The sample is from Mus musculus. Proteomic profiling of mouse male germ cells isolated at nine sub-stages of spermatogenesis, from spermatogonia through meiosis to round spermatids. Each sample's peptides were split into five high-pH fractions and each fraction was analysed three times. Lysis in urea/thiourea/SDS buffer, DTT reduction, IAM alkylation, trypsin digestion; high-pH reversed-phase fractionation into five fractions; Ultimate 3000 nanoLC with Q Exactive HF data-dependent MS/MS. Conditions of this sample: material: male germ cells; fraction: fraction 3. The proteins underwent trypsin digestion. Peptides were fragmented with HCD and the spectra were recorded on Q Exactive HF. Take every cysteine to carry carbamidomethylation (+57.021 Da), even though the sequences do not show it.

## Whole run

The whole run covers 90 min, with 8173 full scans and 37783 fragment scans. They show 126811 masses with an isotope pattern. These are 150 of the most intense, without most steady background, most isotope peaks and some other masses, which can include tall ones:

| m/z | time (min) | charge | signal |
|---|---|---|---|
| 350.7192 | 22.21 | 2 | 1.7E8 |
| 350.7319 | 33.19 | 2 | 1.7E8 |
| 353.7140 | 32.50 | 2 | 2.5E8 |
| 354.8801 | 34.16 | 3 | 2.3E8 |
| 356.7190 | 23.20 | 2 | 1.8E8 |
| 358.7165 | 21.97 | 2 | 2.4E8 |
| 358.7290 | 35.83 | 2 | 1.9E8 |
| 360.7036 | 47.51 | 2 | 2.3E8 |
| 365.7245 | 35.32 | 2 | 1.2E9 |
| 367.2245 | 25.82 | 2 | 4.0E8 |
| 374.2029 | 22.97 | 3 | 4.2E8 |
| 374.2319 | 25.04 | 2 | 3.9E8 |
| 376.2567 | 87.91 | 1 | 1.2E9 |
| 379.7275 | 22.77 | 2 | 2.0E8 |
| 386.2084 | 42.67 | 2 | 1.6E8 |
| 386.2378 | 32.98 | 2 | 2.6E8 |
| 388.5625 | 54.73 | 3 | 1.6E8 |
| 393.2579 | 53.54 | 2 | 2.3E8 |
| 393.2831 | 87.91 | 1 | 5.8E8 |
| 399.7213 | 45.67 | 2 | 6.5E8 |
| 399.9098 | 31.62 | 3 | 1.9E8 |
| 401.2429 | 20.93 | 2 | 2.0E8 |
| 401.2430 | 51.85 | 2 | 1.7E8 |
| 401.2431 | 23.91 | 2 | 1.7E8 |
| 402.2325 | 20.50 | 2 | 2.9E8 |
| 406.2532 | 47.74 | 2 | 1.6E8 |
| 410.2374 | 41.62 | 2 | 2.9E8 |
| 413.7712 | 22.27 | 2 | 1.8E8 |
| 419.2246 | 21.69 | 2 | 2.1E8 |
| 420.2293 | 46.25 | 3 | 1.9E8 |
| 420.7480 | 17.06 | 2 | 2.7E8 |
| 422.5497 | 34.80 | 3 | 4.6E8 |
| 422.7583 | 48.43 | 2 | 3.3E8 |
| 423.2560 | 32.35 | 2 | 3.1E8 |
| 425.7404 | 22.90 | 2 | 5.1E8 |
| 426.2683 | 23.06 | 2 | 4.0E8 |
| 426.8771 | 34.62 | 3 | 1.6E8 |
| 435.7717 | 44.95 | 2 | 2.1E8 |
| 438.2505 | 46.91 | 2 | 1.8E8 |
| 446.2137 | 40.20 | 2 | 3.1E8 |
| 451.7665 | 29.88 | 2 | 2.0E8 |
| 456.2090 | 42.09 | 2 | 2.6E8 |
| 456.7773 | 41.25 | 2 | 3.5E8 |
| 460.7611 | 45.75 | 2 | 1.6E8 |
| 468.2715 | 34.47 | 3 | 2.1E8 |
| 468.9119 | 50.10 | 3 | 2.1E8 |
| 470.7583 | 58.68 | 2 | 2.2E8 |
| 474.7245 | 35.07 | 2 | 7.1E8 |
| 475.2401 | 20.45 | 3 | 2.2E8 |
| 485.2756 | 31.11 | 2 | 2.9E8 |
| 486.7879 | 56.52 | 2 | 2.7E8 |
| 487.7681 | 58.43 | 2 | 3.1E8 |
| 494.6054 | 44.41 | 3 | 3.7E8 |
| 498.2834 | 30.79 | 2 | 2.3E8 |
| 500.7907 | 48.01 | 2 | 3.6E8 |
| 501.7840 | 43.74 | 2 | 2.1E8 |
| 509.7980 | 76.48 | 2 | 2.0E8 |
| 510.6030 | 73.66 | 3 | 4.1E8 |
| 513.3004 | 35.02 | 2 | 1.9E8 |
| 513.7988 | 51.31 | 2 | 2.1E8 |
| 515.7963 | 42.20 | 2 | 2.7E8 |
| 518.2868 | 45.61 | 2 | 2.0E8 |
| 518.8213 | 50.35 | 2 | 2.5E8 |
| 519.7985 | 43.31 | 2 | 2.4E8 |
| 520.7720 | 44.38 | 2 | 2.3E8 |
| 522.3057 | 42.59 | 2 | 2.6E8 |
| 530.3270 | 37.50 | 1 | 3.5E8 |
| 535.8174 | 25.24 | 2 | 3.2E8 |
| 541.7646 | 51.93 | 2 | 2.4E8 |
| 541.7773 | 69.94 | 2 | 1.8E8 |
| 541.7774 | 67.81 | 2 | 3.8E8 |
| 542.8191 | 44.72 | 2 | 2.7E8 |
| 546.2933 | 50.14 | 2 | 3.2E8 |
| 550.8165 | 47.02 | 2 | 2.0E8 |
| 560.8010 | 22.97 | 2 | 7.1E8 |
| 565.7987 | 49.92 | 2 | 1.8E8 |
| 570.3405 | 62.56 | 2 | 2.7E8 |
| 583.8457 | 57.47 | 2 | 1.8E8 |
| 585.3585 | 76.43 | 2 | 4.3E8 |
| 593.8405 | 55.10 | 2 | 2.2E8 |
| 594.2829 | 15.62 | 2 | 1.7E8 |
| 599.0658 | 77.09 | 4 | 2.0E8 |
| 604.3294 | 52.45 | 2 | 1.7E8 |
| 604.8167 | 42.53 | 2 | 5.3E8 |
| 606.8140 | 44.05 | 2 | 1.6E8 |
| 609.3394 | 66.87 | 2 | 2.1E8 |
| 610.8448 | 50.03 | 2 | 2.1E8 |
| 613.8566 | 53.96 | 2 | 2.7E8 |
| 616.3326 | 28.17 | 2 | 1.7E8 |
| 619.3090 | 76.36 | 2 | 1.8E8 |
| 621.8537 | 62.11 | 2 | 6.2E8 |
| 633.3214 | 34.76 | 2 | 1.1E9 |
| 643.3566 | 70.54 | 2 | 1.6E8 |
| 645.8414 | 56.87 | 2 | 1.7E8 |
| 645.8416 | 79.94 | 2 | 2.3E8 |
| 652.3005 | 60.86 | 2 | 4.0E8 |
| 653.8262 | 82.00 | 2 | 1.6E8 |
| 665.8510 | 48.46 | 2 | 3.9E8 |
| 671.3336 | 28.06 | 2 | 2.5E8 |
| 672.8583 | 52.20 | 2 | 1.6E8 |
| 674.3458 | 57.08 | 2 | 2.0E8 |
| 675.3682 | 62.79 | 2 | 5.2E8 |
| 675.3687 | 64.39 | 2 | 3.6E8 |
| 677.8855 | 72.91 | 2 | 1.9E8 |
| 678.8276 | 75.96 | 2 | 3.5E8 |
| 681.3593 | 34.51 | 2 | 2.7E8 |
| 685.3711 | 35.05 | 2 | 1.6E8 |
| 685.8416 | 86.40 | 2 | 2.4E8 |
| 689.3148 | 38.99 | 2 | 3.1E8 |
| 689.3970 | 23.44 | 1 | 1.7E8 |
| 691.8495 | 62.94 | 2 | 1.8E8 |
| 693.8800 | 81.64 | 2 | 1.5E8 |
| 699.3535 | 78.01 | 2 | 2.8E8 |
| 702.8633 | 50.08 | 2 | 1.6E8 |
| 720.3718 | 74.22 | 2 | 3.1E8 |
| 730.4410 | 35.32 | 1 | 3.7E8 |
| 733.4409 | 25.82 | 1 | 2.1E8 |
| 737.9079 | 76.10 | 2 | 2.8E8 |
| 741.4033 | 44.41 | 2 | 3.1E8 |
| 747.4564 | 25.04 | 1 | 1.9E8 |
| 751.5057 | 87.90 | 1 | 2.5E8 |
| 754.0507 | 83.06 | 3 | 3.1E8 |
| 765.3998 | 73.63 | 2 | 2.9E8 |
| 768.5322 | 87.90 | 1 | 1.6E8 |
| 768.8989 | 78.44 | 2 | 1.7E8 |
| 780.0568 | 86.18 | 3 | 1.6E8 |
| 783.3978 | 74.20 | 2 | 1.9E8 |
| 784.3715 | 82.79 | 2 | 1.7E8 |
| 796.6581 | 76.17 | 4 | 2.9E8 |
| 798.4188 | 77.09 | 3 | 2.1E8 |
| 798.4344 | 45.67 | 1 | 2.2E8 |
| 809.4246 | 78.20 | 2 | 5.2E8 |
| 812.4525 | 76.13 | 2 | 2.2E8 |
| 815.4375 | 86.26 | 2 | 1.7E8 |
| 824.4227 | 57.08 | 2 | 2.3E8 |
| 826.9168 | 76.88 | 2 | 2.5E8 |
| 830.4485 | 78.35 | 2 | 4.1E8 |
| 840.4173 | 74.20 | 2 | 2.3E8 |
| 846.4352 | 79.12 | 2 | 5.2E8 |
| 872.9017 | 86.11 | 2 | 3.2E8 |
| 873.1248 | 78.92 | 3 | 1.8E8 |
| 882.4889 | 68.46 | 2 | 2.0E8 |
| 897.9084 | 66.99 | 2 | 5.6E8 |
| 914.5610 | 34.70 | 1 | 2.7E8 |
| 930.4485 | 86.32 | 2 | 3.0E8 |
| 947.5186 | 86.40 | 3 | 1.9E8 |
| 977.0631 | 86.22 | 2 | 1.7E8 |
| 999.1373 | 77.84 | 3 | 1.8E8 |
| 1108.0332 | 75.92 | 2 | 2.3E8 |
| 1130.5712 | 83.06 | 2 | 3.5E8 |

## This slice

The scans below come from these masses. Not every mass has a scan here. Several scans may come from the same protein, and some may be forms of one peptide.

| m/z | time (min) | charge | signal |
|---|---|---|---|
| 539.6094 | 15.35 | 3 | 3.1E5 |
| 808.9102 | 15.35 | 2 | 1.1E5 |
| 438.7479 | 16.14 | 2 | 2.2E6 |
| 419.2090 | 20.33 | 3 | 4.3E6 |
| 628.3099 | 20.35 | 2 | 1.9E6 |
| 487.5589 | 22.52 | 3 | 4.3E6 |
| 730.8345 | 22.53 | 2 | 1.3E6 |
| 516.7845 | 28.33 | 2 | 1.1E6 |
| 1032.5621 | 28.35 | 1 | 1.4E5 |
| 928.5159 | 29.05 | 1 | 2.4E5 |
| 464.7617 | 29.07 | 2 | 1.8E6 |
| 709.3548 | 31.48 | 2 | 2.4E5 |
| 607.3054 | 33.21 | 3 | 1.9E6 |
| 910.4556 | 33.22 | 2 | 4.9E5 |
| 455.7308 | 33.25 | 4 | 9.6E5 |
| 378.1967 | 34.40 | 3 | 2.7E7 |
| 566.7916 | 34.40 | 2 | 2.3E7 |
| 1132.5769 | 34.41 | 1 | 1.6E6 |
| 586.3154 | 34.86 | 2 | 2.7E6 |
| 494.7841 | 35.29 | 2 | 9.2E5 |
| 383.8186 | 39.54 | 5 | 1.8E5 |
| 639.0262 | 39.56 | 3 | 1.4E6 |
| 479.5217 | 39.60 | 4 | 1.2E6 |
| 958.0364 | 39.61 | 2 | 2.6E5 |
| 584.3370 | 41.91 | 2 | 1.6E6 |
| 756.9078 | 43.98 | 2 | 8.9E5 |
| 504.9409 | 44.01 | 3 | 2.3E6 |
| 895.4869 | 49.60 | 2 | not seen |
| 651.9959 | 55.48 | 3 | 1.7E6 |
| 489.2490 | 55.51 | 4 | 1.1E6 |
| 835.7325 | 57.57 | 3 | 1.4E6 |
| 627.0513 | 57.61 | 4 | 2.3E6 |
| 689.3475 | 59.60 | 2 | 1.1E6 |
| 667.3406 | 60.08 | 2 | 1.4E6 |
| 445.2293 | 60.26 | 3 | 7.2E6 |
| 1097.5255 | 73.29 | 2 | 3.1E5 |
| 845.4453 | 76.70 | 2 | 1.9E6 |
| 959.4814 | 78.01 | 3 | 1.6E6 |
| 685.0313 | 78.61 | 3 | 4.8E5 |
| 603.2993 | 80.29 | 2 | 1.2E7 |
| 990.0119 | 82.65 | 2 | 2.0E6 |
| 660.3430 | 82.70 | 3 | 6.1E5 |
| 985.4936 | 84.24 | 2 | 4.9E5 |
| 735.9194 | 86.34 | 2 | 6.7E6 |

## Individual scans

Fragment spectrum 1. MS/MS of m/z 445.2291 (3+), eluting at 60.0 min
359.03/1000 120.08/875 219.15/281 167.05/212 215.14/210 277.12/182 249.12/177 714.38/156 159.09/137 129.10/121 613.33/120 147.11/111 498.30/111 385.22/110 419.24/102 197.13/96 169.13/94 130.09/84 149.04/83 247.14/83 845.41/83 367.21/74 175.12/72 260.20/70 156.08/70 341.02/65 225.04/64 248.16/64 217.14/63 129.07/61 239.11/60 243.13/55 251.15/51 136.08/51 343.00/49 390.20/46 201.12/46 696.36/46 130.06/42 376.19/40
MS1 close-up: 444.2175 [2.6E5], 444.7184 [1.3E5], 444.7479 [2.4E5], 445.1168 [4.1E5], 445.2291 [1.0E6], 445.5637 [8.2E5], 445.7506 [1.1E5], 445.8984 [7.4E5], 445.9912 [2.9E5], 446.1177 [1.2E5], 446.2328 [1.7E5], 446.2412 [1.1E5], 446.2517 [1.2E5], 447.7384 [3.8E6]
Proposed peptide: VFELMTN(+0.98)LHTK
Conf.: near certain
From: Proteasome activator complex subunit 1 (Psme1, P97371)
Peak annotations: y1 147.11; y2 248.16; y3 385.22; y4 498.30; y5 613.33; y6 714.38; y7 845.41; b2 247.14; b3 376.19; y1-H2O 129.10; y1-NH3 130.09; y3-H2O 367.21; y6-H2O 696.36; a2 219.15; int EL-CO 215.14; int HT 239.11; int EL 243.13; int FE-CO 249.12; int LH 251.15; int FE 277.12; int FEL 390.20; Imm-F 120.08

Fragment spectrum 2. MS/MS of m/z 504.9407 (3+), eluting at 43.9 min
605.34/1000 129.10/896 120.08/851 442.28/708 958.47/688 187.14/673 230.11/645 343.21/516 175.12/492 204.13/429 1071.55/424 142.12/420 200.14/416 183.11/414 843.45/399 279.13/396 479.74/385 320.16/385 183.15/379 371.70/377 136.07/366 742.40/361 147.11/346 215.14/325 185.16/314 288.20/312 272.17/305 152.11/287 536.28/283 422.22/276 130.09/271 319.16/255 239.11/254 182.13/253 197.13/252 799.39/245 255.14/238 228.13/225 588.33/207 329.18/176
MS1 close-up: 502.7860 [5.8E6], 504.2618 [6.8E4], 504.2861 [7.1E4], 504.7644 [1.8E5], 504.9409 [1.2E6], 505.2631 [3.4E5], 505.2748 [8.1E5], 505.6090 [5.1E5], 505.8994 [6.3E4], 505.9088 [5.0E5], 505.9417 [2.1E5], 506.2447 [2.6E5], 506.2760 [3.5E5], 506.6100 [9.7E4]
Proposed peptide: LTQVLN(+0.98)THYVAPR
Conf.: near certain
From: SWI/SNF-related matrix-associated actin-dependent regulator of chromatin subfamily A member 4 (Smarca4, Q3TKT4) (or a close relative)
Peak annotations: y1 175.12; y2 272.17; y3 343.21; y4 442.28; y5 605.34; y6 742.40; y6(2+) 371.70; y7 843.45; y7(2+) 422.22; y8 958.47; y8(2+) 479.74; b2 215.14; b9 1071.55; b9(2+) 536.28; y2-NH3 255.14; b2-H2O 197.13; a2 187.14; int QV-CO 200.14; int QV 228.13; int TQ 230.11; int TH 239.11; int TQV 329.18; Imm-Y 136.07

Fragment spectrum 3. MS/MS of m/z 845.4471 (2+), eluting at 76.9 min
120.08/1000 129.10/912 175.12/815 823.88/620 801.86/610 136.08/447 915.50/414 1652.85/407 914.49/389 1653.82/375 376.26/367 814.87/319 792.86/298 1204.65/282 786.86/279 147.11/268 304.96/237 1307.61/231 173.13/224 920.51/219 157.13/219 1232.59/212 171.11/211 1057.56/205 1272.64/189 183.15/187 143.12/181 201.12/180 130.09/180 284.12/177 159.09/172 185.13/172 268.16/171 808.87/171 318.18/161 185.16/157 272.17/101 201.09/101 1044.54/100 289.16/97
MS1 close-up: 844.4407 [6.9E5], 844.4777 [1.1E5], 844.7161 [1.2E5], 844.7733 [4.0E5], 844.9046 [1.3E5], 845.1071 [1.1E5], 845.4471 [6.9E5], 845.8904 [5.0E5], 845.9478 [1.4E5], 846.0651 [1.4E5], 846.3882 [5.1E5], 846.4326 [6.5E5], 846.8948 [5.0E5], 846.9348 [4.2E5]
Proposed peptide: ETAAIFHYLIIENR
Conf.: very likely
From: Serine/threonine-protein kinase ATR (Atr, Q9JKK8)
Peak annotations: y1 175.12; y2 289.16; y7 920.51; y8 1057.56; y9 1204.65; b3-H2O 284.12; Imm-F 120.08; Imm-Y 136.08

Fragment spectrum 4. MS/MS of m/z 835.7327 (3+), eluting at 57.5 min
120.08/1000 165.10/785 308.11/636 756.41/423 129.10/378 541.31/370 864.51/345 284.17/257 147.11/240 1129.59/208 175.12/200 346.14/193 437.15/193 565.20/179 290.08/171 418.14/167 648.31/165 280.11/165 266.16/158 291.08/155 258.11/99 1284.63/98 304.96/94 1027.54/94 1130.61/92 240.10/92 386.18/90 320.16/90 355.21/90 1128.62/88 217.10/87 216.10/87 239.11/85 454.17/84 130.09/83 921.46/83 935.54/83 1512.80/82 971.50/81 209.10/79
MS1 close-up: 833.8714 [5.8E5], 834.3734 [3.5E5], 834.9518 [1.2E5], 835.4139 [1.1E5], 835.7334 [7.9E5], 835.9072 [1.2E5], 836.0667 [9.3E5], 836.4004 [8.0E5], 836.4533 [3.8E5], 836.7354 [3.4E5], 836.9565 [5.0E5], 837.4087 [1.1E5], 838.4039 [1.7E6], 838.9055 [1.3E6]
Proposed peptide: FCEQVNTDPSGPTHAPWLLAHK
Conf.: very likely
From: ADP-ribosylation factor-binding protein GGA2 (Gga2, Q6P5E6)
Peak annotations: y1 147.11; y2 284.17; y3 355.21; y7 864.51; y8 935.54; y14(2+) 756.41; y17(2+) 921.46; b2 308.11; b3 437.15; b4 565.20; y1-H2O 129.10; y1-NH3 130.09; y2-H2O 266.16; a2 280.11; int HA 209.10; int NT 216.10; int TH 239.11; int EQ-H2O 240.10; int EQ 258.11; int CE 290.08; int CEQ 418.14; Imm-F 120.08

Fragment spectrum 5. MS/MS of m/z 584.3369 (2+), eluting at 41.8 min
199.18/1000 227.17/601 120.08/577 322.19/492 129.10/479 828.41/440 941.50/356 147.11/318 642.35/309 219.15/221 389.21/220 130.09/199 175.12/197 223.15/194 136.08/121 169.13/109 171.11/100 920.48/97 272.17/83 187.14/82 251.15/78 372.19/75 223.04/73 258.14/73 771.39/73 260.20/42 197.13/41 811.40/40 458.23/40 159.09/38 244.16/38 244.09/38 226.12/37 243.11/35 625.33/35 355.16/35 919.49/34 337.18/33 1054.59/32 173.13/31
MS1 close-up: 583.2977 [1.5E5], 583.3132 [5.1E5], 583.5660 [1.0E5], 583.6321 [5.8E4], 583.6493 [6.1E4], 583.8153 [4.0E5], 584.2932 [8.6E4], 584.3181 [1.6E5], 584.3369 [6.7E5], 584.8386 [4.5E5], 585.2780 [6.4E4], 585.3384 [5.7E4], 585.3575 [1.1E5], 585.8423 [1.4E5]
Proposed peptide: ILLGEGPVNQK
Conf.: near certain
From: Zinc finger HIT domain-containing protein 2 (Znhit2, Q9QY66)
Peak annotations: y1 147.11; y3 389.21; y6 642.35; y7 771.39; y8 828.41; y9 941.50; y10 1054.59; b2 227.17; y1-H2O 129.10; y1-NH3 130.09; y2-NH3 258.14; y3-NH3 372.19; y6-NH3 625.33; a2 199.18; int PV-CO 169.13; int LG 171.11; int PV 197.13; int NQ 243.11; int GEG 244.09

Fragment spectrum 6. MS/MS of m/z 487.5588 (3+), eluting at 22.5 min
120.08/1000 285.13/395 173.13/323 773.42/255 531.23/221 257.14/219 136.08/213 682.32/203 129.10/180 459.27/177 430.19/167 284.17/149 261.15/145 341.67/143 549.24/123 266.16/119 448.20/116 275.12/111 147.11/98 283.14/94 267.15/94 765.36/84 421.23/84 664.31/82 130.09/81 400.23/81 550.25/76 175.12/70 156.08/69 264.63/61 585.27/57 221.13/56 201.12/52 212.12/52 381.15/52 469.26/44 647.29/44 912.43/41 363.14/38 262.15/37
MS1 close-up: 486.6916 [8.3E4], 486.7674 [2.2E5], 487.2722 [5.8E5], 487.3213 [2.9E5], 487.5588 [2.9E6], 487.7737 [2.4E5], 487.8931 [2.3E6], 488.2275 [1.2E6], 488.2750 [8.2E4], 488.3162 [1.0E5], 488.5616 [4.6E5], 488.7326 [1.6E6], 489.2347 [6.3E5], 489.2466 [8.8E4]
Proposed peptide: HFYTFTNEHHK
Conf.: near certain
From: Exosome complex exonuclease RRP44 (Dis3, Q9CSH3)
Peak annotations: y1 147.11; y2 284.17; y3 421.23; y5 664.31; y6 765.36; y7 912.43; b2 285.13; b3 448.20; b4 549.24; b4(2+) 275.12; y1-H2O 129.10; y1-NH3 130.09; y2-H2O 266.16; y5-NH3 647.29; b3-H2O 430.19; b4-H2O 531.23; a2 257.14; int NEH-H2O 363.14; int NEH 381.15; Imm-F 120.08; Imm-Y 136.08

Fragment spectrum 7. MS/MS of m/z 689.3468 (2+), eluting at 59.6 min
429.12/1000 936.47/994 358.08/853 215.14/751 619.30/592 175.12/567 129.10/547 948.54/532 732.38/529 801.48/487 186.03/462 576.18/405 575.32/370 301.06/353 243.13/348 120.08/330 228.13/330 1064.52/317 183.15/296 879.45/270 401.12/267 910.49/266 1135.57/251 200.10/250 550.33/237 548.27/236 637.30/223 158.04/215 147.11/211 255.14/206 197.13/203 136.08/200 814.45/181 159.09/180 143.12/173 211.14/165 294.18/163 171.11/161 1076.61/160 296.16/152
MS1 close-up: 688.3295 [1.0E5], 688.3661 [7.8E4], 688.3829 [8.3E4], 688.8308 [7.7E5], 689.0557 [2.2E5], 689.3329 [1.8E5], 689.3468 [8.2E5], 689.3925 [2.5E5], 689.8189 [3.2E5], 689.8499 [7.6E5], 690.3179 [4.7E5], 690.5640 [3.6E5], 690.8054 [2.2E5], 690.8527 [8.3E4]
Proposed peptide: ELAQGFLANQMR
Conf.: near certain
From: RB1-inducible coiled-coil protein 1 (Rb1cc1, Q9ESK9)
Peak annotations: y1 175.12; y5 619.30; y6 732.38; y7 879.45; y8 936.47; y9 1064.52; y10 1135.57; b2 243.13; b3-H2O 296.16; a2 215.14; Imm-F 120.08

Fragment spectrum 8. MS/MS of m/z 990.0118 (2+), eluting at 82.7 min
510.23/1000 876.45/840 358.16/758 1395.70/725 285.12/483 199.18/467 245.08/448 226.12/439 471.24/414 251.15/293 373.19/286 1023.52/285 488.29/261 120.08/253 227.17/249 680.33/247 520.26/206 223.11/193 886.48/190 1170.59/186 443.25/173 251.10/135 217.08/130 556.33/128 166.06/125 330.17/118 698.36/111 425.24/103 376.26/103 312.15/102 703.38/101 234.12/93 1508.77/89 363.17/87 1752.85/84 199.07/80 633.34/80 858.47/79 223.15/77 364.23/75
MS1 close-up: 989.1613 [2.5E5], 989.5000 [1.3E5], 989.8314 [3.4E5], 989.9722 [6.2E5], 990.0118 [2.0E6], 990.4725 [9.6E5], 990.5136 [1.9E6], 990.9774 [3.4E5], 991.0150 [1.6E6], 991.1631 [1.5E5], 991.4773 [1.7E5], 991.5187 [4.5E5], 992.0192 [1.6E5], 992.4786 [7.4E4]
Proposed peptide: IIN(+0.98)ELPQFFPVGLPQHE
Conf.: near certain
From: Replication protein A 14 kDa subunit (Rpa3, Q9CQ71)
Peak annotations: y2 285.12; y4 510.23; y6 680.33; y8 876.45; y9 1023.52; y10 1170.59; y12 1395.70; y12(2+) 698.36; y13 1508.77; y15 1752.85; b2 227.17; b4 471.24; a2 199.18; a4 443.25; int N(+0.98)E-CO 217.08; int PQ 226.12; int N(+0.98)E 245.08; int IN(+0.98)E 358.16; int PQH 363.17; int PQF 373.19; int PQFF 520.26; Imm-F 120.08

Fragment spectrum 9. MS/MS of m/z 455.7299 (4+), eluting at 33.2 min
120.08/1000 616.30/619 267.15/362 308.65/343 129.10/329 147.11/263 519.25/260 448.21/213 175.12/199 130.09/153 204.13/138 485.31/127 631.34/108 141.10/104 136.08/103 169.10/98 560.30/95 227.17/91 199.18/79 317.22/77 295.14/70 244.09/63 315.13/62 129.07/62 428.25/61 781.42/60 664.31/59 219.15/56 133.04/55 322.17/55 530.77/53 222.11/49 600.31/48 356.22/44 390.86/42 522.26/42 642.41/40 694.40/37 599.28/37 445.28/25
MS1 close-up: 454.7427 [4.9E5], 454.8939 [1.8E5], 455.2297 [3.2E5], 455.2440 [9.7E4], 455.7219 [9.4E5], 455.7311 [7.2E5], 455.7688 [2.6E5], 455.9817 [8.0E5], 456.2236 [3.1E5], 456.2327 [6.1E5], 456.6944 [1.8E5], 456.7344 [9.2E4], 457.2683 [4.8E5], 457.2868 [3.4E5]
Proposed peptide: RKPLFCGNSEADQLGK
Conf.: near certain
From: Cyclin-dependent kinase 4 (Cdk4, P30285)
Peak annotations: y1 147.11; y2 204.13; y3 317.22; y4 445.28; y5 560.30; y6 631.34; b5 642.41; b9(2+) 530.77; y1-H2O 129.10; y1-NH3 130.09; y4-NH3 428.25; int ADQ 315.13; Imm-F 120.08; Imm-C(cam) 133.04

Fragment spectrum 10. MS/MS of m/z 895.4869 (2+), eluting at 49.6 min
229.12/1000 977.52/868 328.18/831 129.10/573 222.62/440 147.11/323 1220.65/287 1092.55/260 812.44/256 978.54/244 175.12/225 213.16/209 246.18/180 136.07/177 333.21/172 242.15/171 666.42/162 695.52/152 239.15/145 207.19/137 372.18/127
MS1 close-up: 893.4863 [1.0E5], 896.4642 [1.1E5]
Proposed peptide: VEVLQKDPSSPLYSVK selected as M+1
Conf.: near certain
From: ATP-dependent RNA helicase DDX25 (Ddx25, Q9QY15)
Peak annotations: y1 147.11; y2 246.18; y3 333.21; y9 977.52; y10 1092.55; y11 1220.65; b2 229.12; b3 328.18; b7 812.44; y1-H2O 129.10; int VL 213.16; int LQ 242.15; Imm-Y 136.07

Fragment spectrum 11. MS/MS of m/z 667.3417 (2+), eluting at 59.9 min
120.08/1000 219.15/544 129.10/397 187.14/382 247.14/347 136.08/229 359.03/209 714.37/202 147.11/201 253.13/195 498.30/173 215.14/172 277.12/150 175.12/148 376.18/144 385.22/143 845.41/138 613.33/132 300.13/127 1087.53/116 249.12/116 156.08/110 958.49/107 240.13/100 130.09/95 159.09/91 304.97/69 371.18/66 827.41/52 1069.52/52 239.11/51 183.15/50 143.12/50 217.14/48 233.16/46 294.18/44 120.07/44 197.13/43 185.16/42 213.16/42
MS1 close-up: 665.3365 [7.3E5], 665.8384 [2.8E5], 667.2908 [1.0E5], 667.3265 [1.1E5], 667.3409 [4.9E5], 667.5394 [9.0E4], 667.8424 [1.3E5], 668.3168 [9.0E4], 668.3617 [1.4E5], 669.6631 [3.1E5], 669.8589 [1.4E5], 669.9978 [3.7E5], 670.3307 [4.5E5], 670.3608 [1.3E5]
Same neutral mass as scan 1, at another charge and at about the same time. Shared peaks include scan 1's b2, b3, y1, y3, y4, y5, y6 and y7.
Proposed peptide: VFELMTN(+0.98)LHTK
Conf.: near certain
From: Proteasome activator complex subunit 1 (Psme1, P97371)
Peak annotations: y1 147.11; y3 385.22; y4 498.30; y5 613.33; y6 714.37; y7 845.41; y8 958.49; y9 1087.53; b2 247.14; b3 376.18; y1-H2O 129.10; y1-NH3 130.09; y7-H2O 827.41; y9-H2O 1069.52; a2 219.15; int HT 239.11; int FE-CO 249.12; int FE 277.12; Imm-F 120.08

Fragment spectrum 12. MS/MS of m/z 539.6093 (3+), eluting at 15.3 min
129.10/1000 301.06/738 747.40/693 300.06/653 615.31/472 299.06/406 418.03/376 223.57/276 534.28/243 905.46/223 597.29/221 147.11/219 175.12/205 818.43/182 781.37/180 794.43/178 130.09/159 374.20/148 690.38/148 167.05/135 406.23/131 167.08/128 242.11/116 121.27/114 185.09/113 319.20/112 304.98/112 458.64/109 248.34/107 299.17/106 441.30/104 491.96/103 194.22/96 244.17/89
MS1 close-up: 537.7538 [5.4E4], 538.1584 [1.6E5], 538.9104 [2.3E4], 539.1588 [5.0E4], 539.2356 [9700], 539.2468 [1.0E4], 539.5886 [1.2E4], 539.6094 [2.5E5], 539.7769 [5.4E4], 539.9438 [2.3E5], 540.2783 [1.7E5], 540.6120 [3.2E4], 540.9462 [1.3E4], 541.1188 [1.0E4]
Proposed peptide: KTGSPGSPSAGGVQSTAK
Conf.: near certain
From: Cytoplasmic dynein 1 light intermediate chain 2 (Dync1li2, Q6PDL0)
Peak annotations: y1 147.11; y3 319.20; y4 406.23; y5 534.28; y7 690.38; y8 747.40; y9 818.43; y10 905.46; b4 374.20; b7 615.31; y1-H2O 129.10; y1-NH3 130.09; b7-H2O 597.29; int GSP 242.11

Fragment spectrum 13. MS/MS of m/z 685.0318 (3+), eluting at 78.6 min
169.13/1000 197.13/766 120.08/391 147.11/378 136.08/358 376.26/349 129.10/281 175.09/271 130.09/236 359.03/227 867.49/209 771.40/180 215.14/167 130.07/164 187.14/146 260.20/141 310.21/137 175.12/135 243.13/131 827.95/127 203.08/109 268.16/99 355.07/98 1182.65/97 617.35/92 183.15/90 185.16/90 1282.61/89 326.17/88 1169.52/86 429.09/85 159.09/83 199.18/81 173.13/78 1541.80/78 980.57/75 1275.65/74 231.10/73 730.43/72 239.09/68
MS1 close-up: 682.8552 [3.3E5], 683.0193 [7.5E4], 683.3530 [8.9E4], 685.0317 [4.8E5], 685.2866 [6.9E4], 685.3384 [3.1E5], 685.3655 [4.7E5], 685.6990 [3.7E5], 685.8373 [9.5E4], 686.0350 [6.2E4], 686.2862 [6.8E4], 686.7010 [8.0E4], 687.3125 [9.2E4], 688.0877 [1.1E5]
Proposed peptide: MAPVITEETTLHLEDIIK
Conf.: near certain
From: U3 small nucleolar ribonucleoprotein protein MPP10 (Mphosph10, Q810V0)
Peak annotations: y1 147.11; y2 260.20; y3(2+) 187.14; y5 617.35; y6 730.43; y7 867.49; y8 980.57; y10 1182.65; y13 1541.80; y13(2+) 771.40; y14(2+) 827.95; b2 203.08; y1-H2O 129.10; y1-NH3 130.09; a2 175.09; int APV 268.16; int PVI 310.21

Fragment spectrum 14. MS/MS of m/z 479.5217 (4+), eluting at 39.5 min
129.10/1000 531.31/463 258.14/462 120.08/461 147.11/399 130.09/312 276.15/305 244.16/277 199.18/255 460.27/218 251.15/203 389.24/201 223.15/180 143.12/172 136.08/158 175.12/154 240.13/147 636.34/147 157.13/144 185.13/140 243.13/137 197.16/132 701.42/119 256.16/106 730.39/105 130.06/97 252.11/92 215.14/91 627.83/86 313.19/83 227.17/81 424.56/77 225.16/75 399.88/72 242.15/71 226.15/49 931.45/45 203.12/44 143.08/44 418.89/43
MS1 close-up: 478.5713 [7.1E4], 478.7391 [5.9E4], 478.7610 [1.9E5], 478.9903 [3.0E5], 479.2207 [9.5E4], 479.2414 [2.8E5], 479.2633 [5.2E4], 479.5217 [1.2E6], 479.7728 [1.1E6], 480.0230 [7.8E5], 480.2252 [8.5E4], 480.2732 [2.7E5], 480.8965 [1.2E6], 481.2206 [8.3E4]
Proposed peptide: KLLETHIHNQGLAAIEK
Conf.: very likely
From: Cullin-1 (Cul1, Q9WTX6)
Peak annotations: y1 147.11; y2 276.15; y3 389.24; y4 460.27; y5 531.31; y7 701.42; b11(2+) 636.34; b11(3+) 424.56; y1-H2O 129.10; y1-NH3 130.09; y2-H2O 258.14; b2-NH3 225.16; b11-NH3(2+) 627.83; int GLA 242.15; int LAA 256.16; int GLAA 313.19

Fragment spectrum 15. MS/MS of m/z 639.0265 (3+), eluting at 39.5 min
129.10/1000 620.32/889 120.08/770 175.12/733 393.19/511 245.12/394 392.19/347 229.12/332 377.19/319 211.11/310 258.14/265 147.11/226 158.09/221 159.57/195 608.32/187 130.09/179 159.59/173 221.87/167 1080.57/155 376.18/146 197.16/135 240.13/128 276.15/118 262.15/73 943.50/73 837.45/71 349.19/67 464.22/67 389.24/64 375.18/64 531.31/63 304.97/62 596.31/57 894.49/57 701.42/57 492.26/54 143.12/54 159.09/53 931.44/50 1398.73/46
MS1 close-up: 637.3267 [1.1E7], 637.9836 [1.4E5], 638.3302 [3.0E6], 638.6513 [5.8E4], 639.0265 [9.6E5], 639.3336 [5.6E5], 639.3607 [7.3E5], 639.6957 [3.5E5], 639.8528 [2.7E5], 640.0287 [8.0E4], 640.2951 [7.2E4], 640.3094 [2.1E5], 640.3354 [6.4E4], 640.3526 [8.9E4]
The same neutral mass as scan 14, in a different charge state and at about the same time. Recurring here: that scan's y1, y2, y3, y5 and y7.
Proposed peptide: KLLETHIHNQGLAAIEK
Conf.: very likely
From: Cullin-1 (Cul1, Q9WTX6)
Peak annotations: y1 147.11; y2 276.15; y3 389.24; y5 531.31; y7 701.42; y9 943.50; y10 1080.57; y15(2+) 837.45; y1-H2O 129.10; y1-NH3 130.09; y2-H2O 258.14

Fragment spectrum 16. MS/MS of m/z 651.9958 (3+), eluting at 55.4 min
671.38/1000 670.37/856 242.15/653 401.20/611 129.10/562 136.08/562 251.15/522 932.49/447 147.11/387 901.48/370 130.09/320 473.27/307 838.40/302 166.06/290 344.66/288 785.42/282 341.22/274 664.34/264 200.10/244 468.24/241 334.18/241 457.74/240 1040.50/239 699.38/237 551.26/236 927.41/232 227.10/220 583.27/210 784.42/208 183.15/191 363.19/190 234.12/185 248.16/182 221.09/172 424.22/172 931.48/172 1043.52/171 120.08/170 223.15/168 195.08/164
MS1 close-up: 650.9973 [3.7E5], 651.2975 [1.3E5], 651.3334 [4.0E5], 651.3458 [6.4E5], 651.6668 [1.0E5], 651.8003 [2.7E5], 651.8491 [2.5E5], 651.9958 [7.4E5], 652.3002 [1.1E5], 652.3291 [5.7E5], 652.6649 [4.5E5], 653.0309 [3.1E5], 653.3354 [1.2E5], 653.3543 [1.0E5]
Proposed peptide: IHQDGIHILVNMN(+0.98)GYTK
Conf.: near certain
From: UDP-N-acetylglucosamine--peptide N-acetylglucosaminyltransferase 110 kDa subunit (Ogt, Q8CGY8)
Peak annotations: y1 147.11; y2 248.16; y4 468.24; y5 583.27; y8 927.41; y9 1040.50; b2 251.15; b5 551.26; b6 664.34; b7(2+) 401.20; b8(2+) 457.74; y1-H2O 129.10; y1-NH3 130.09; a2 223.15; Imm-Y 136.08

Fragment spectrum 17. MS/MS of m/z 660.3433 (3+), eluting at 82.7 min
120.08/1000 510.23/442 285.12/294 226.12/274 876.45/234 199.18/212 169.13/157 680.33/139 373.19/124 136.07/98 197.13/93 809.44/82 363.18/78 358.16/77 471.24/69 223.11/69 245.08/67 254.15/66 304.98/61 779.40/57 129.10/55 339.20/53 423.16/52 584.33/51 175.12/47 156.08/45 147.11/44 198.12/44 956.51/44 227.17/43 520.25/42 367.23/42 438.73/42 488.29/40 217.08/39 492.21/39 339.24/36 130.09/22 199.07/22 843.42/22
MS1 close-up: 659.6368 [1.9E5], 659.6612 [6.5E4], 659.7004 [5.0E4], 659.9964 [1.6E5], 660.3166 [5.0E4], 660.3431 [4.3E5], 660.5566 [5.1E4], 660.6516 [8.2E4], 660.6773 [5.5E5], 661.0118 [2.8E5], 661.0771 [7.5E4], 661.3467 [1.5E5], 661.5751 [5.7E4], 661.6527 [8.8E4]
The same neutral mass as scan 8, in a different charge state and at about the same time. Recurring here: that scan's b2, b4, y2, y4, y6 and y8.
Proposed peptide: IIN(+0.98)ELPQFFPVGLPQHE
Conf.: very likely
From: Replication protein A 14 kDa subunit (Rpa3, Q9CQ71)
Peak annotations: y2 285.12; y4 510.23; y6 680.33; y7 779.40; y8 876.45; y8(2+) 438.73; b2 227.17; b4 471.24; b5 584.33; b7 809.44; b8 956.51; a2 199.18; int PV-CO 169.13; int PV 197.13; int PQ-CO 198.12; int N(+0.98)E-CO 217.08; int PQ 226.12; int N(+0.98)E 245.08; int PVG 254.15; int LPQ 339.20; int IN(+0.98)E 358.16; int PQH 363.18; int PVGL 367.23; int PQF 373.19; int PQFF 520.25; Imm-F 120.08

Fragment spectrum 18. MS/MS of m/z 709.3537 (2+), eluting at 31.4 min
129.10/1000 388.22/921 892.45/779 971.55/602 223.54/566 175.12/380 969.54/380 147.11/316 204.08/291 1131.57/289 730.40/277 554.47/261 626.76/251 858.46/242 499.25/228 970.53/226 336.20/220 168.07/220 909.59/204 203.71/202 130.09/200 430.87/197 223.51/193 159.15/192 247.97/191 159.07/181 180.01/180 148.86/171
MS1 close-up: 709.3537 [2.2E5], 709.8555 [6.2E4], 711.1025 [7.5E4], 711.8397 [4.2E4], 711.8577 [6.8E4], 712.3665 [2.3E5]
Proposed peptide: TGQCLQTLQGPSK
Conf.: near certain
From: F-box/WD repeat-containing protein 7 (Fbxw7, Q8VBV4)
Peak annotations: y1 147.11; y4 388.22; y7 730.40; y8 858.46; y9 971.55; y10 1131.57; b2 159.07; y1-H2O 129.10; y1-NH3 130.09; y5-NH3 499.25

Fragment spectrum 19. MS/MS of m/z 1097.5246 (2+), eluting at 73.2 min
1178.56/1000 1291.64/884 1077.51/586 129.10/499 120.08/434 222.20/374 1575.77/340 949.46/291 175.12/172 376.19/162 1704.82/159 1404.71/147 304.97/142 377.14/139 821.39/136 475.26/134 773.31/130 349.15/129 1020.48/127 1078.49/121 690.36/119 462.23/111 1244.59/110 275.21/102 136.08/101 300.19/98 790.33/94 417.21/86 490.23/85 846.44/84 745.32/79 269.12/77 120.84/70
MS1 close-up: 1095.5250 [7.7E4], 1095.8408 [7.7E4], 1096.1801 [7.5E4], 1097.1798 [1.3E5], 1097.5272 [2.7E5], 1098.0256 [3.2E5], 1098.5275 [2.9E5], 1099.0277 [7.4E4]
Proposed peptide: GGDFLEGNIITGAQMSQVNSR
Conf.: near certain
From: Peroxisomal acyl-coenzyme A oxidase 1 (Acox1, Q9R0H0)
Peak annotations: y1 175.12; y3 376.19; y4 475.26; y6 690.36; y7 821.39; y8 949.46; y9 1020.48; y10 1077.51; y11 1178.56; y12 1291.64; y13 1404.71; y15 1575.77; y16 1704.82; b4 377.14; b5 490.23; b8 790.33; b8-NH3 773.31; a4 349.15; a5 462.23; Imm-F 120.08

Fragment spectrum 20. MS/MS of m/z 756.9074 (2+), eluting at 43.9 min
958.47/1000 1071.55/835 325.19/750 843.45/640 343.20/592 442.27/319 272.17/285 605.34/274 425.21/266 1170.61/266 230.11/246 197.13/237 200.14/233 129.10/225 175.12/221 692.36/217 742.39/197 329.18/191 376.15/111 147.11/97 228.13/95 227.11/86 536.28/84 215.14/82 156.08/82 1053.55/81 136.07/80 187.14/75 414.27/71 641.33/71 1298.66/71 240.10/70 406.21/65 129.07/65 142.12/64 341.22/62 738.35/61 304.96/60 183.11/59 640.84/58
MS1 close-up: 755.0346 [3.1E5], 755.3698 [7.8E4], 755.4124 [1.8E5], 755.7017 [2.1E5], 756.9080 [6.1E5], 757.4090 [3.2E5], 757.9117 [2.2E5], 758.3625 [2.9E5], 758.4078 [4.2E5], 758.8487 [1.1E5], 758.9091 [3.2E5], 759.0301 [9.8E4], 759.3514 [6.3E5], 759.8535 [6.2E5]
Same neutral mass as scan 2, in a different charge state and at about the same time. Recurring here: scan 2's b9, b9(2+), y1, y2, y5, y6, y7 and y8.
Proposed peptide: LTQVLN(+0.98)THYVAPR
Conf.: near certain
From: SWI/SNF-related matrix-associated actin-dependent regulator of chromatin subfamily A member 4 (Smarca4, Q3TKT4) (or a close relative)
Peak annotations: y1 175.12; y2 272.17; y5 605.34; y6 742.39; y7 843.45; y8 958.47; y11 1298.66; b2 215.14; b3 343.20; b4 442.27; b9 1071.55; b9(2+) 536.28; b10 1170.61; y11-H2O(2+) 640.84; y11-NH3(2+) 641.33; b2-H2O 197.13; b3-H2O 325.19; b9-H2O 1053.55; a2 187.14; a4 414.27; int QV-CO 200.14; int QV 228.13; int TQ 230.11; int TQV 329.18; int QVL 341.22; Imm-Y 136.07

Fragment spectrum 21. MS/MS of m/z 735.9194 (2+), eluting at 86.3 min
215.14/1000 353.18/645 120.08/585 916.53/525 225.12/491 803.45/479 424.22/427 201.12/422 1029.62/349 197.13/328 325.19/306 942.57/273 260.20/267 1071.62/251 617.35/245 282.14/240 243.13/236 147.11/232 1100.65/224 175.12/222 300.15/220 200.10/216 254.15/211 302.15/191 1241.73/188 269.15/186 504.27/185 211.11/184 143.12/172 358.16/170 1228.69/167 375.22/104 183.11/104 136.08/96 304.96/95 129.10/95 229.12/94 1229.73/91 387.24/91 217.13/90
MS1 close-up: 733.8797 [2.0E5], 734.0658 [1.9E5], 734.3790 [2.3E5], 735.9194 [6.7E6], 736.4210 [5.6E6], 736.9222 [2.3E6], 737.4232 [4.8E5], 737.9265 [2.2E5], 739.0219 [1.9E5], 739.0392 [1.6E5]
Proposed peptide: ELGAALLSVLEDLK
Conf.: near certain
From: RNA-binding protein 44 (Rbm44, Q3V089)
Peak annotations: y1 147.11; y2 260.20; y3 375.22; y4 504.27; y5 617.35; y7 803.45; y8 916.53; y9 1029.62; y10 1100.65; b2 243.13; b3 300.15; y1-H2O 129.10; b2-H2O 225.12; b3-H2O 282.14; b4-H2O 353.18; b5-H2O 424.22; a2 215.14; int LS-H2O 183.11; int GAA 200.10; int LS 201.12; int DL 229.12; int LED 358.16

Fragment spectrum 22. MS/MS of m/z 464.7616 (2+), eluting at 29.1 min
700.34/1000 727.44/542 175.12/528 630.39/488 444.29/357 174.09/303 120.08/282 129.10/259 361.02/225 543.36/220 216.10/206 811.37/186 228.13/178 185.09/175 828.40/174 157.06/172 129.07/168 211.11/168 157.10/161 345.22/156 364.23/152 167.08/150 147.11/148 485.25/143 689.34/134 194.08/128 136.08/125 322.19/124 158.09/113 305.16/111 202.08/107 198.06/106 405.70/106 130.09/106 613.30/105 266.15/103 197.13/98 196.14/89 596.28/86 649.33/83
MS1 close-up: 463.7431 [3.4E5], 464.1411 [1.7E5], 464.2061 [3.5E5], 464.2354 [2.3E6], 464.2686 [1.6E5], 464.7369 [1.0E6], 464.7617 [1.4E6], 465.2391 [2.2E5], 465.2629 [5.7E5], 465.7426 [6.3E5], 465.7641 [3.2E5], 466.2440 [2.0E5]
Proposed peptide: NSPSVVIGR
Conf.: near certain
From: Lipoyl amidotransferase LIPT1, mitochondrial (Lipt1, Q8VCM4)
Peak annotations: y1 175.12; y3 345.22; y4 444.29; y5 543.36; y6 630.39; y7 727.44; y7(2+) 364.23; b2 202.08; y1-NH3 158.09; a2 174.09

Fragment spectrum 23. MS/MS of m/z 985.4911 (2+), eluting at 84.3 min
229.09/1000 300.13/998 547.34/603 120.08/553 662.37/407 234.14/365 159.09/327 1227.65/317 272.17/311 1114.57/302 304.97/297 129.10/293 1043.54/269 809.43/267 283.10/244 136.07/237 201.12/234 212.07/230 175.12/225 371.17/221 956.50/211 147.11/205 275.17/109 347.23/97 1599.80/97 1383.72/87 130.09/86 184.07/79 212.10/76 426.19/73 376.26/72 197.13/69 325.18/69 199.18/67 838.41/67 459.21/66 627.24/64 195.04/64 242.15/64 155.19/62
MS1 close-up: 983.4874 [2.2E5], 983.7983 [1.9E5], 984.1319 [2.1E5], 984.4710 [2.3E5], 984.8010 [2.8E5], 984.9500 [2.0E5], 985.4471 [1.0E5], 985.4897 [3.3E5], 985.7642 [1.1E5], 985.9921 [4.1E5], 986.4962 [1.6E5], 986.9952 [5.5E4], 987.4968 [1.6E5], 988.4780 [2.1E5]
Proposed peptide: NNAASEGVLASFFN(+0.98)SLLSK
Conf.: near certain
From: Cytoplasmic dynein 1 light intermediate chain 2 (Dync1li2, Q6PDL0)
Peak annotations: y1 147.11; y2 234.14; y3 347.23; y5 547.34; y6 662.37; y7 809.43; y8 956.50; y9 1043.54; y10 1114.57; y11 1227.65; b2 229.09; b3 300.13; b4 371.17; y1-H2O 129.10; y1-NH3 130.09; b2-NH3 212.07; b3-NH3 283.10; b7-NH3 627.24; int SL 201.12; Imm-F 120.08

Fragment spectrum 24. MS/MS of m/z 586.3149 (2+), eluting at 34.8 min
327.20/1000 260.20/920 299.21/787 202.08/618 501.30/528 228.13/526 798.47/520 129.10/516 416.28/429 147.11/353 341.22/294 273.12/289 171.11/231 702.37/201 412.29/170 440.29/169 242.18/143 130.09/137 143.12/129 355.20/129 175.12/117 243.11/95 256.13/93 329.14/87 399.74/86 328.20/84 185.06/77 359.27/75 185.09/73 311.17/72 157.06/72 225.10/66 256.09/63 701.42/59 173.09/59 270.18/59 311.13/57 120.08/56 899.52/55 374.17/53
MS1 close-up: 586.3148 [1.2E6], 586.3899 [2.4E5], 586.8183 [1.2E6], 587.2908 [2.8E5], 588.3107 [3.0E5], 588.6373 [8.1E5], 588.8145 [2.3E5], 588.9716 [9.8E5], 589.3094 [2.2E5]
Proposed peptide: SNATPSIPSAVK
Conf.: near certain
From: Lipoyl amidotransferase LIPT1, mitochondrial (Lipt1, Q8VCM4)
Peak annotations: y1 147.11; y5 501.30; y7 701.42; y8 798.47; y8(2+) 399.74; y9 899.52; b2 202.08; b3 273.12; b4 374.17; y1-H2O 129.10; y1-NH3 130.09; y3-H2O 299.21; b2-NH3 185.06; b3-NH3 256.09; int PSA 256.13; int PSAV 355.20

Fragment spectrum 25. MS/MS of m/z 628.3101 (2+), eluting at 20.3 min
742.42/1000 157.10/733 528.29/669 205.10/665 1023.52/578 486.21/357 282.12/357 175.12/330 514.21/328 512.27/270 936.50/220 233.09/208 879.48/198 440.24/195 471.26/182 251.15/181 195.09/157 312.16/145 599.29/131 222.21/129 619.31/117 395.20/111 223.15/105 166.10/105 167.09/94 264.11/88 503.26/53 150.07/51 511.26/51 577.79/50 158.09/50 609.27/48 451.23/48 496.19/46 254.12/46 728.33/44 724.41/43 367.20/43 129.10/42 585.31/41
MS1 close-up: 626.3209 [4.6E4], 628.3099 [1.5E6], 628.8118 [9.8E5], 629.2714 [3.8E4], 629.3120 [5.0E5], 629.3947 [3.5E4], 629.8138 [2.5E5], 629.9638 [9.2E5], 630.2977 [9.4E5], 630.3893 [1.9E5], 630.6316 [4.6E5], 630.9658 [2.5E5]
Proposed peptide: TMSGHLTGPQAR
Conf.: near certain
From: Intersectin-1 (Itsn1, Q9Z0R4)
Peak annotations: y1 175.12; y4 471.26; y5 528.29; y7 742.42; y8 879.48; y8(2+) 440.24; y9 936.50; y10 1023.52; y10(2+) 512.27; y11(2+) 577.79; b2 233.09; b5 514.21; b7 728.33; y1-NH3 158.09; y5-NH3 511.26; y7-H2O 724.41; y10-H2O(2+) 503.26; b5-H2O 496.19; b6-H2O 609.27; a2 205.10; a5 486.21; precursor-H2O(2+) 619.31; int GH-CO 167.09; int GH 195.09; int HL-CO 223.15; int HL 251.15; int SGH-H2O 264.11; int SGH 282.12; int SGHL 395.20

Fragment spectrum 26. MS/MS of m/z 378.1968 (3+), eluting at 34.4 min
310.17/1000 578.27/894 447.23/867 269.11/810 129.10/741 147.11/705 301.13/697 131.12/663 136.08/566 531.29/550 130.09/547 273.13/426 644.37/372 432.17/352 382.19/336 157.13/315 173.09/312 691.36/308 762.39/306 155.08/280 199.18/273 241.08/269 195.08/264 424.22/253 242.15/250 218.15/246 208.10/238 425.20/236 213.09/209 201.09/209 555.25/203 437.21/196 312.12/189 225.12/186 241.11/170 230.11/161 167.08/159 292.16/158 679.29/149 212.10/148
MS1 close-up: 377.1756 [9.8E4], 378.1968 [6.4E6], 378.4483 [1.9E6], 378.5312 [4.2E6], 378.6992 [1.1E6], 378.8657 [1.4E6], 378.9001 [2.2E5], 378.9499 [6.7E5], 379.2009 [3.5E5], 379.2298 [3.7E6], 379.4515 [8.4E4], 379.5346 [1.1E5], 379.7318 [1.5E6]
Proposed peptide: LQEALMHYK
Conf.: near certain
From: UDP-N-acetylglucosamine--peptide N-acetylglucosaminyltransferase 110 kDa subunit (Ogt, Q8CGY8)
Peak annotations: y1 147.11; y2 310.17; y3 447.23; y4 578.27; y5 691.36; y6 762.39; b2 242.15; y1-H2O 129.10; y1-NH3 130.09; y2-H2O 292.16; y7-H2O(2+) 437.21; b2-NH3 225.12; b4-H2O 424.22; b4-NH3 425.20; int EA-CO 173.09; int EA 201.09; int MH-CO 241.11; int MH 269.11; int HY-CO 273.13; int HY 301.13; int LMH 382.19; int MHY 432.17; Imm-Y 136.08

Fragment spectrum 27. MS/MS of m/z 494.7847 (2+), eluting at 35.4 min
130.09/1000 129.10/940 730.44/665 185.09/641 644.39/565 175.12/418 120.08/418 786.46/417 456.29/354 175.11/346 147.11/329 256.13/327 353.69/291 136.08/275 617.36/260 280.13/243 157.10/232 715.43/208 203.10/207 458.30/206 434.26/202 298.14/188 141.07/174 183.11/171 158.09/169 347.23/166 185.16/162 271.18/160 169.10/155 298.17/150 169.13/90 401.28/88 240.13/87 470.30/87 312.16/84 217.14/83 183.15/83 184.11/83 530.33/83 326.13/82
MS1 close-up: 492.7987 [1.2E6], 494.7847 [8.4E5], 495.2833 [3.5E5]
Proposed peptide: TTAAPLSSLK
Conf.: near certain
From: Zinc finger matrin-type protein 4 (Zmat4, Q8BZ94)
Peak annotations: y1 147.11; y3 347.23; y4 434.26; y6 644.39; y7 715.43; y8 786.46; b2 203.10; y1-H2O 129.10; y1-NH3 130.09; b2-H2O 185.09; b3-H2O 256.13; a2 175.11; int AP 169.10; int AAP 240.13; int PLS 298.17

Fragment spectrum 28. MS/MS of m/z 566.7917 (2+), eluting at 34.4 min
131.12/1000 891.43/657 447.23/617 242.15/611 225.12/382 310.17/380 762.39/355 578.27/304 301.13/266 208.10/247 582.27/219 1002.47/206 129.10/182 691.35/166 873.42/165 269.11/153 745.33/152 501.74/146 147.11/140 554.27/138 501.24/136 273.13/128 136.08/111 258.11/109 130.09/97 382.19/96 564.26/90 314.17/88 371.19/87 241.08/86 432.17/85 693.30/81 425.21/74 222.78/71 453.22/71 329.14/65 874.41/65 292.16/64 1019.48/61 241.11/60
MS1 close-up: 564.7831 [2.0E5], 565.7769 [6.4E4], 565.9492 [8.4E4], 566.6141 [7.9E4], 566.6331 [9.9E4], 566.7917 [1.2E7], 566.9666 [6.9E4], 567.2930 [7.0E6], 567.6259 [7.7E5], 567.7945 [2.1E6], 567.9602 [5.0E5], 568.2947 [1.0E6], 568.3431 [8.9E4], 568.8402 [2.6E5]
The same neutral mass as scan 26, at another charge and at about the same time. The peaks in common include scan 26's b2, y1, y2, y3, y4, y5 and y6.
Proposed peptide: LQEALMHYK
Conf.: near certain
From: UDP-N-acetylglucosamine--peptide N-acetylglucosaminyltransferase 110 kDa subunit (Ogt, Q8CGY8)
Peak annotations: y1 147.11; y2 310.17; y3 447.23; y4 578.27; y5 691.35; y6 762.39; y7 891.43; b2 242.15; b3 371.19; y1-H2O 129.10; y1-NH3 130.09; y2-H2O 292.16; y7-H2O 873.42; y7-NH3 874.41; y8-NH3 1002.47; y8-H2O(2+) 501.24; y8-NH3(2+) 501.74; b2-NH3 225.12; b4-NH3 425.21; int MH-CO 241.11; int QE 258.11; int MH 269.11; int HY-CO 273.13; int HY 301.13; int EAL 314.17; int QEA 329.14; int LMH 382.19; int MHY 432.17; int ALMH 453.22; Imm-Y 136.08

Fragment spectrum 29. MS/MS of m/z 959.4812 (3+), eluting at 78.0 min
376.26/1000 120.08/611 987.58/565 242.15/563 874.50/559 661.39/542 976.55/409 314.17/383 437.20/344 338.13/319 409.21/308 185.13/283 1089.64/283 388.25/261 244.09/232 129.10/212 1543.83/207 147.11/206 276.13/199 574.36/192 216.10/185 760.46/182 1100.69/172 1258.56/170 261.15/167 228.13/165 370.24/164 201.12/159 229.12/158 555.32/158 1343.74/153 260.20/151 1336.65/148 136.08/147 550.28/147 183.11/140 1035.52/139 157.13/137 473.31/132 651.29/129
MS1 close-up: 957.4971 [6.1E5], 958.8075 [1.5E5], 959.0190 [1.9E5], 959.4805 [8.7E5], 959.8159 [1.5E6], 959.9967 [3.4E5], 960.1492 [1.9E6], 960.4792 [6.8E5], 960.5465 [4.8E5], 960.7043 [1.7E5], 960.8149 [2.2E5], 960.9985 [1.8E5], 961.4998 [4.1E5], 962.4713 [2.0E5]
Proposed peptide: LAELQEQTGCGAFQDQLLNVSSVQLK
Conf.: near certain
From: Isoform 2 of Bromodomain-containing protein 3 (Brd3, Q8K2F0-2)
Peak annotations: y1 147.11; y2 260.20; y3 388.25; y5 574.36; y6 661.39; y7 760.46; y8 874.50; y9 987.58; y12 1343.74; b2 185.13; b3 314.17; b5 555.32; b12 1258.56; y1-H2O 129.10; y3-H2O 370.24; a2 157.13; int QD-CO 216.10; int LN 228.13; int LQ 242.15; int QD 244.09; int FQ 276.13; Imm-F 120.08

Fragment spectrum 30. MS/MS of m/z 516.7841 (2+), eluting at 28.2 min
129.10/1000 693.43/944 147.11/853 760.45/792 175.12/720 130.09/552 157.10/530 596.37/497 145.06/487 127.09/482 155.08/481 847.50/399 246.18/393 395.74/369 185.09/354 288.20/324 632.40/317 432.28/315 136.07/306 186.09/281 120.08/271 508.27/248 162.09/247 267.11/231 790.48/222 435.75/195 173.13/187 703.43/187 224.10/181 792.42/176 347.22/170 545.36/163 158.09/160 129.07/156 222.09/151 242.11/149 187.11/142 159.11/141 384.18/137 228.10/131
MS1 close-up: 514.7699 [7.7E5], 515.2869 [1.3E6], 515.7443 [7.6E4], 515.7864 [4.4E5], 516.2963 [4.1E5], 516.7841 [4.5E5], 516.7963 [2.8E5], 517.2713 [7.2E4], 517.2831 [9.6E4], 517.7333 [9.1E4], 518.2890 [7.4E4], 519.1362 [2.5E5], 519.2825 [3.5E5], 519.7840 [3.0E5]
Proposed peptide: SGQGASLSVVK
Conf.: near certain
From: Endosome-associated-trafficking regulator 1 (Entr1, A2AIW0)
Peak annotations: y1 147.11; y2 246.18; y4 432.28; y5 545.36; y7 703.43; y8 760.45; b2 145.06; y1-H2O 129.10; y1-NH3 130.09; y9-H2O(2+) 435.75; precursor-NH3(2+) 508.27
Apparently also in the isolation window: SPGPPPPVGVK, 2+, precursor 516.30. Ions: b2 185.09; b3 242.11; y6 596.37; y7 693.43; y8 790.48; y9 847.50

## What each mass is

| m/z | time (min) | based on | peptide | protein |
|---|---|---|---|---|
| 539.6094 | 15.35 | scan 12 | KTGSPGSPSAGGVQSTAK | Dync1li2 |
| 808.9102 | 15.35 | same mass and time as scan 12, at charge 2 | KTGSPGSPSAGGVQSTAK | Dync1li2 |
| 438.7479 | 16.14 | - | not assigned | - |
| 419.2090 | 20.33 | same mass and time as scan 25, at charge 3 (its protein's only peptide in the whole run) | TMSGHLTGPQAR | Itsn1 (rests on one peptide) |
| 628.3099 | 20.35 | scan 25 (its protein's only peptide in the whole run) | TMSGHLTGPQAR | Itsn1 (rests on one peptide) |
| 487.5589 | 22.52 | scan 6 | HFYTFTNEHHK | Dis3 |
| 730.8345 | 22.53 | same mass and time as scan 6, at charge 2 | HFYTFTNEHHK | Dis3 |
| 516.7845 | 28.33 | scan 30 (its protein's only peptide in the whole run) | SGQGASLSVVK | Entr1 (rests on one peptide) |
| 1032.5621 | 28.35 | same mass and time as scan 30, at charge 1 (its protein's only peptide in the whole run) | SGQGASLSVVK | Entr1 (rests on one peptide) |
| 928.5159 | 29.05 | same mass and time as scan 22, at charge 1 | NSPSVVIGR | Lipt1 |
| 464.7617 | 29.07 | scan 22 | NSPSVVIGR | Lipt1 |
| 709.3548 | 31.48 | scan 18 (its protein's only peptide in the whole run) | TGQCLQTLQGPSK | Fbxw7 (rests on one peptide) |
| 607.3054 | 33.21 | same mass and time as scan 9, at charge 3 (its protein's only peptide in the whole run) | RKPLFCGNSEADQLGK | Cdk4 (rests on one peptide) |
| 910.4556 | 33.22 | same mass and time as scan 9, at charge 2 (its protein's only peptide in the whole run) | RKPLFCGNSEADQLGK | Cdk4 (rests on one peptide) |
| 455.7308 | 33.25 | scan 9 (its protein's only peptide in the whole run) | RKPLFCGNSEADQLGK | Cdk4 (rests on one peptide) |
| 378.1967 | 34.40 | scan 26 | LQEALMHYK | Ogt |
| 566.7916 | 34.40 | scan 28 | LQEALMHYK | Ogt |
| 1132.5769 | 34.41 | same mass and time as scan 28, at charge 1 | LQEALMHYK | Ogt |
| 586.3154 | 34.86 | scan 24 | SNATPSIPSAVK | Lipt1 |
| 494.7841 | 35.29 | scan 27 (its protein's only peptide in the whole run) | TTAAPLSSLK | Zmat4 (rests on one peptide) |
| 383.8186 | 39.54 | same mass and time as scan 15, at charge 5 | KLLETHIHNQGLAAIEK | Cul1 |
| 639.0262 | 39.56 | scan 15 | KLLETHIHNQGLAAIEK | Cul1 |
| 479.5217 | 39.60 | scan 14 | KLLETHIHNQGLAAIEK | Cul1 |
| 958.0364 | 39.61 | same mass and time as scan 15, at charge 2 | KLLETHIHNQGLAAIEK | Cul1 |
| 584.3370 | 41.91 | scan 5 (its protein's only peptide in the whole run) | ILLGEGPVNQK | Znhit2 (rests on one peptide) |
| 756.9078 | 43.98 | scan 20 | LTQVLN(+0.98)THYVAPR | Smarca4 (or a close relative) |
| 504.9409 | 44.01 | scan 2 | LTQVLN(+0.98)THYVAPR | Smarca4 (or a close relative) |
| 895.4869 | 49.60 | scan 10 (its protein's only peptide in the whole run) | VEVLQKDPSSPLYSVK selected as M+1 | Ddx25 (rests on one peptide) |
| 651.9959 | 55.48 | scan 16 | IHQDGIHILVNMN(+0.98)GYTK | Ogt |
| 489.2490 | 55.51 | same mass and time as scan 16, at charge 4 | IHQDGIHILVNMN(+0.98)GYTK | Ogt |
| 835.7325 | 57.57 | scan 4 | FCEQVNTDPSGPTHAPWLLAHK | Gga2 |
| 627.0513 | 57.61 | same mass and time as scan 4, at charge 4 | FCEQVNTDPSGPTHAPWLLAHK | Gga2 |
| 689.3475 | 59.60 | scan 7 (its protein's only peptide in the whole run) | ELAQGFLANQMR | Rb1cc1 (rests on one peptide) |
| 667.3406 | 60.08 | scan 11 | VFELMTN(+0.98)LHTK | Psme1 |
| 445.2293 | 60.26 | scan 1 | VFELMTN(+0.98)LHTK | Psme1 |
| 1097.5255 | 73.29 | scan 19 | GGDFLEGNIITGAQMSQVNSR | Acox1 |
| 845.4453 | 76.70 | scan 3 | ETAAIFHYLIIENR | Atr |
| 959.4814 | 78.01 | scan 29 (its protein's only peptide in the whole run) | LAELQEQTGCGAFQDQLLNVSSVQLK | Brd3 (rests on one peptide) |
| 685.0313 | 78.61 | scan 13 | MAPVITEETTLHLEDIIK | Mphosph10 |
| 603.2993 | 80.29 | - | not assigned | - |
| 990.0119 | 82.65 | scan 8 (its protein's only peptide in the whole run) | IIN(+0.98)ELPQFFPVGLPQHE | Rpa3 (rests on one peptide) |
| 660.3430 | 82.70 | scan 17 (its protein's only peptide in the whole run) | IIN(+0.98)ELPQFFPVGLPQHE | Rpa3 (rests on one peptide) |
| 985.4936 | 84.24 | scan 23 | NNAASEGVLASFFN(+0.98)SLLSK | Dync1li2 |
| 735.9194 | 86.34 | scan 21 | ELGAALLSVLEDLK | Rbm44 |

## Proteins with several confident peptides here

- Scans 12 and 23: 2 peptides of Cytoplasmic dynein 1 light intermediate chain 2 (Dync1li2, Q6PDL0). These scans cover residues 421-457 of its 492 residues.
- Scans 16, 26 and 28: 2 peptides of UDP-N-acetylglucosamine--peptide N-acetylglucosaminyltransferase 110 kDa subunit (Ogt, Q8CGY8). These scans cover residues 377-385 and 628-644 of its 1046 residues.
- Scans 22 and 24: 2 peptides of Lipoyl amidotransferase LIPT1, mitochondrial (Lipt1, Q8VCM4). These scans cover residues 68-76 and 202-213 of its 373 residues.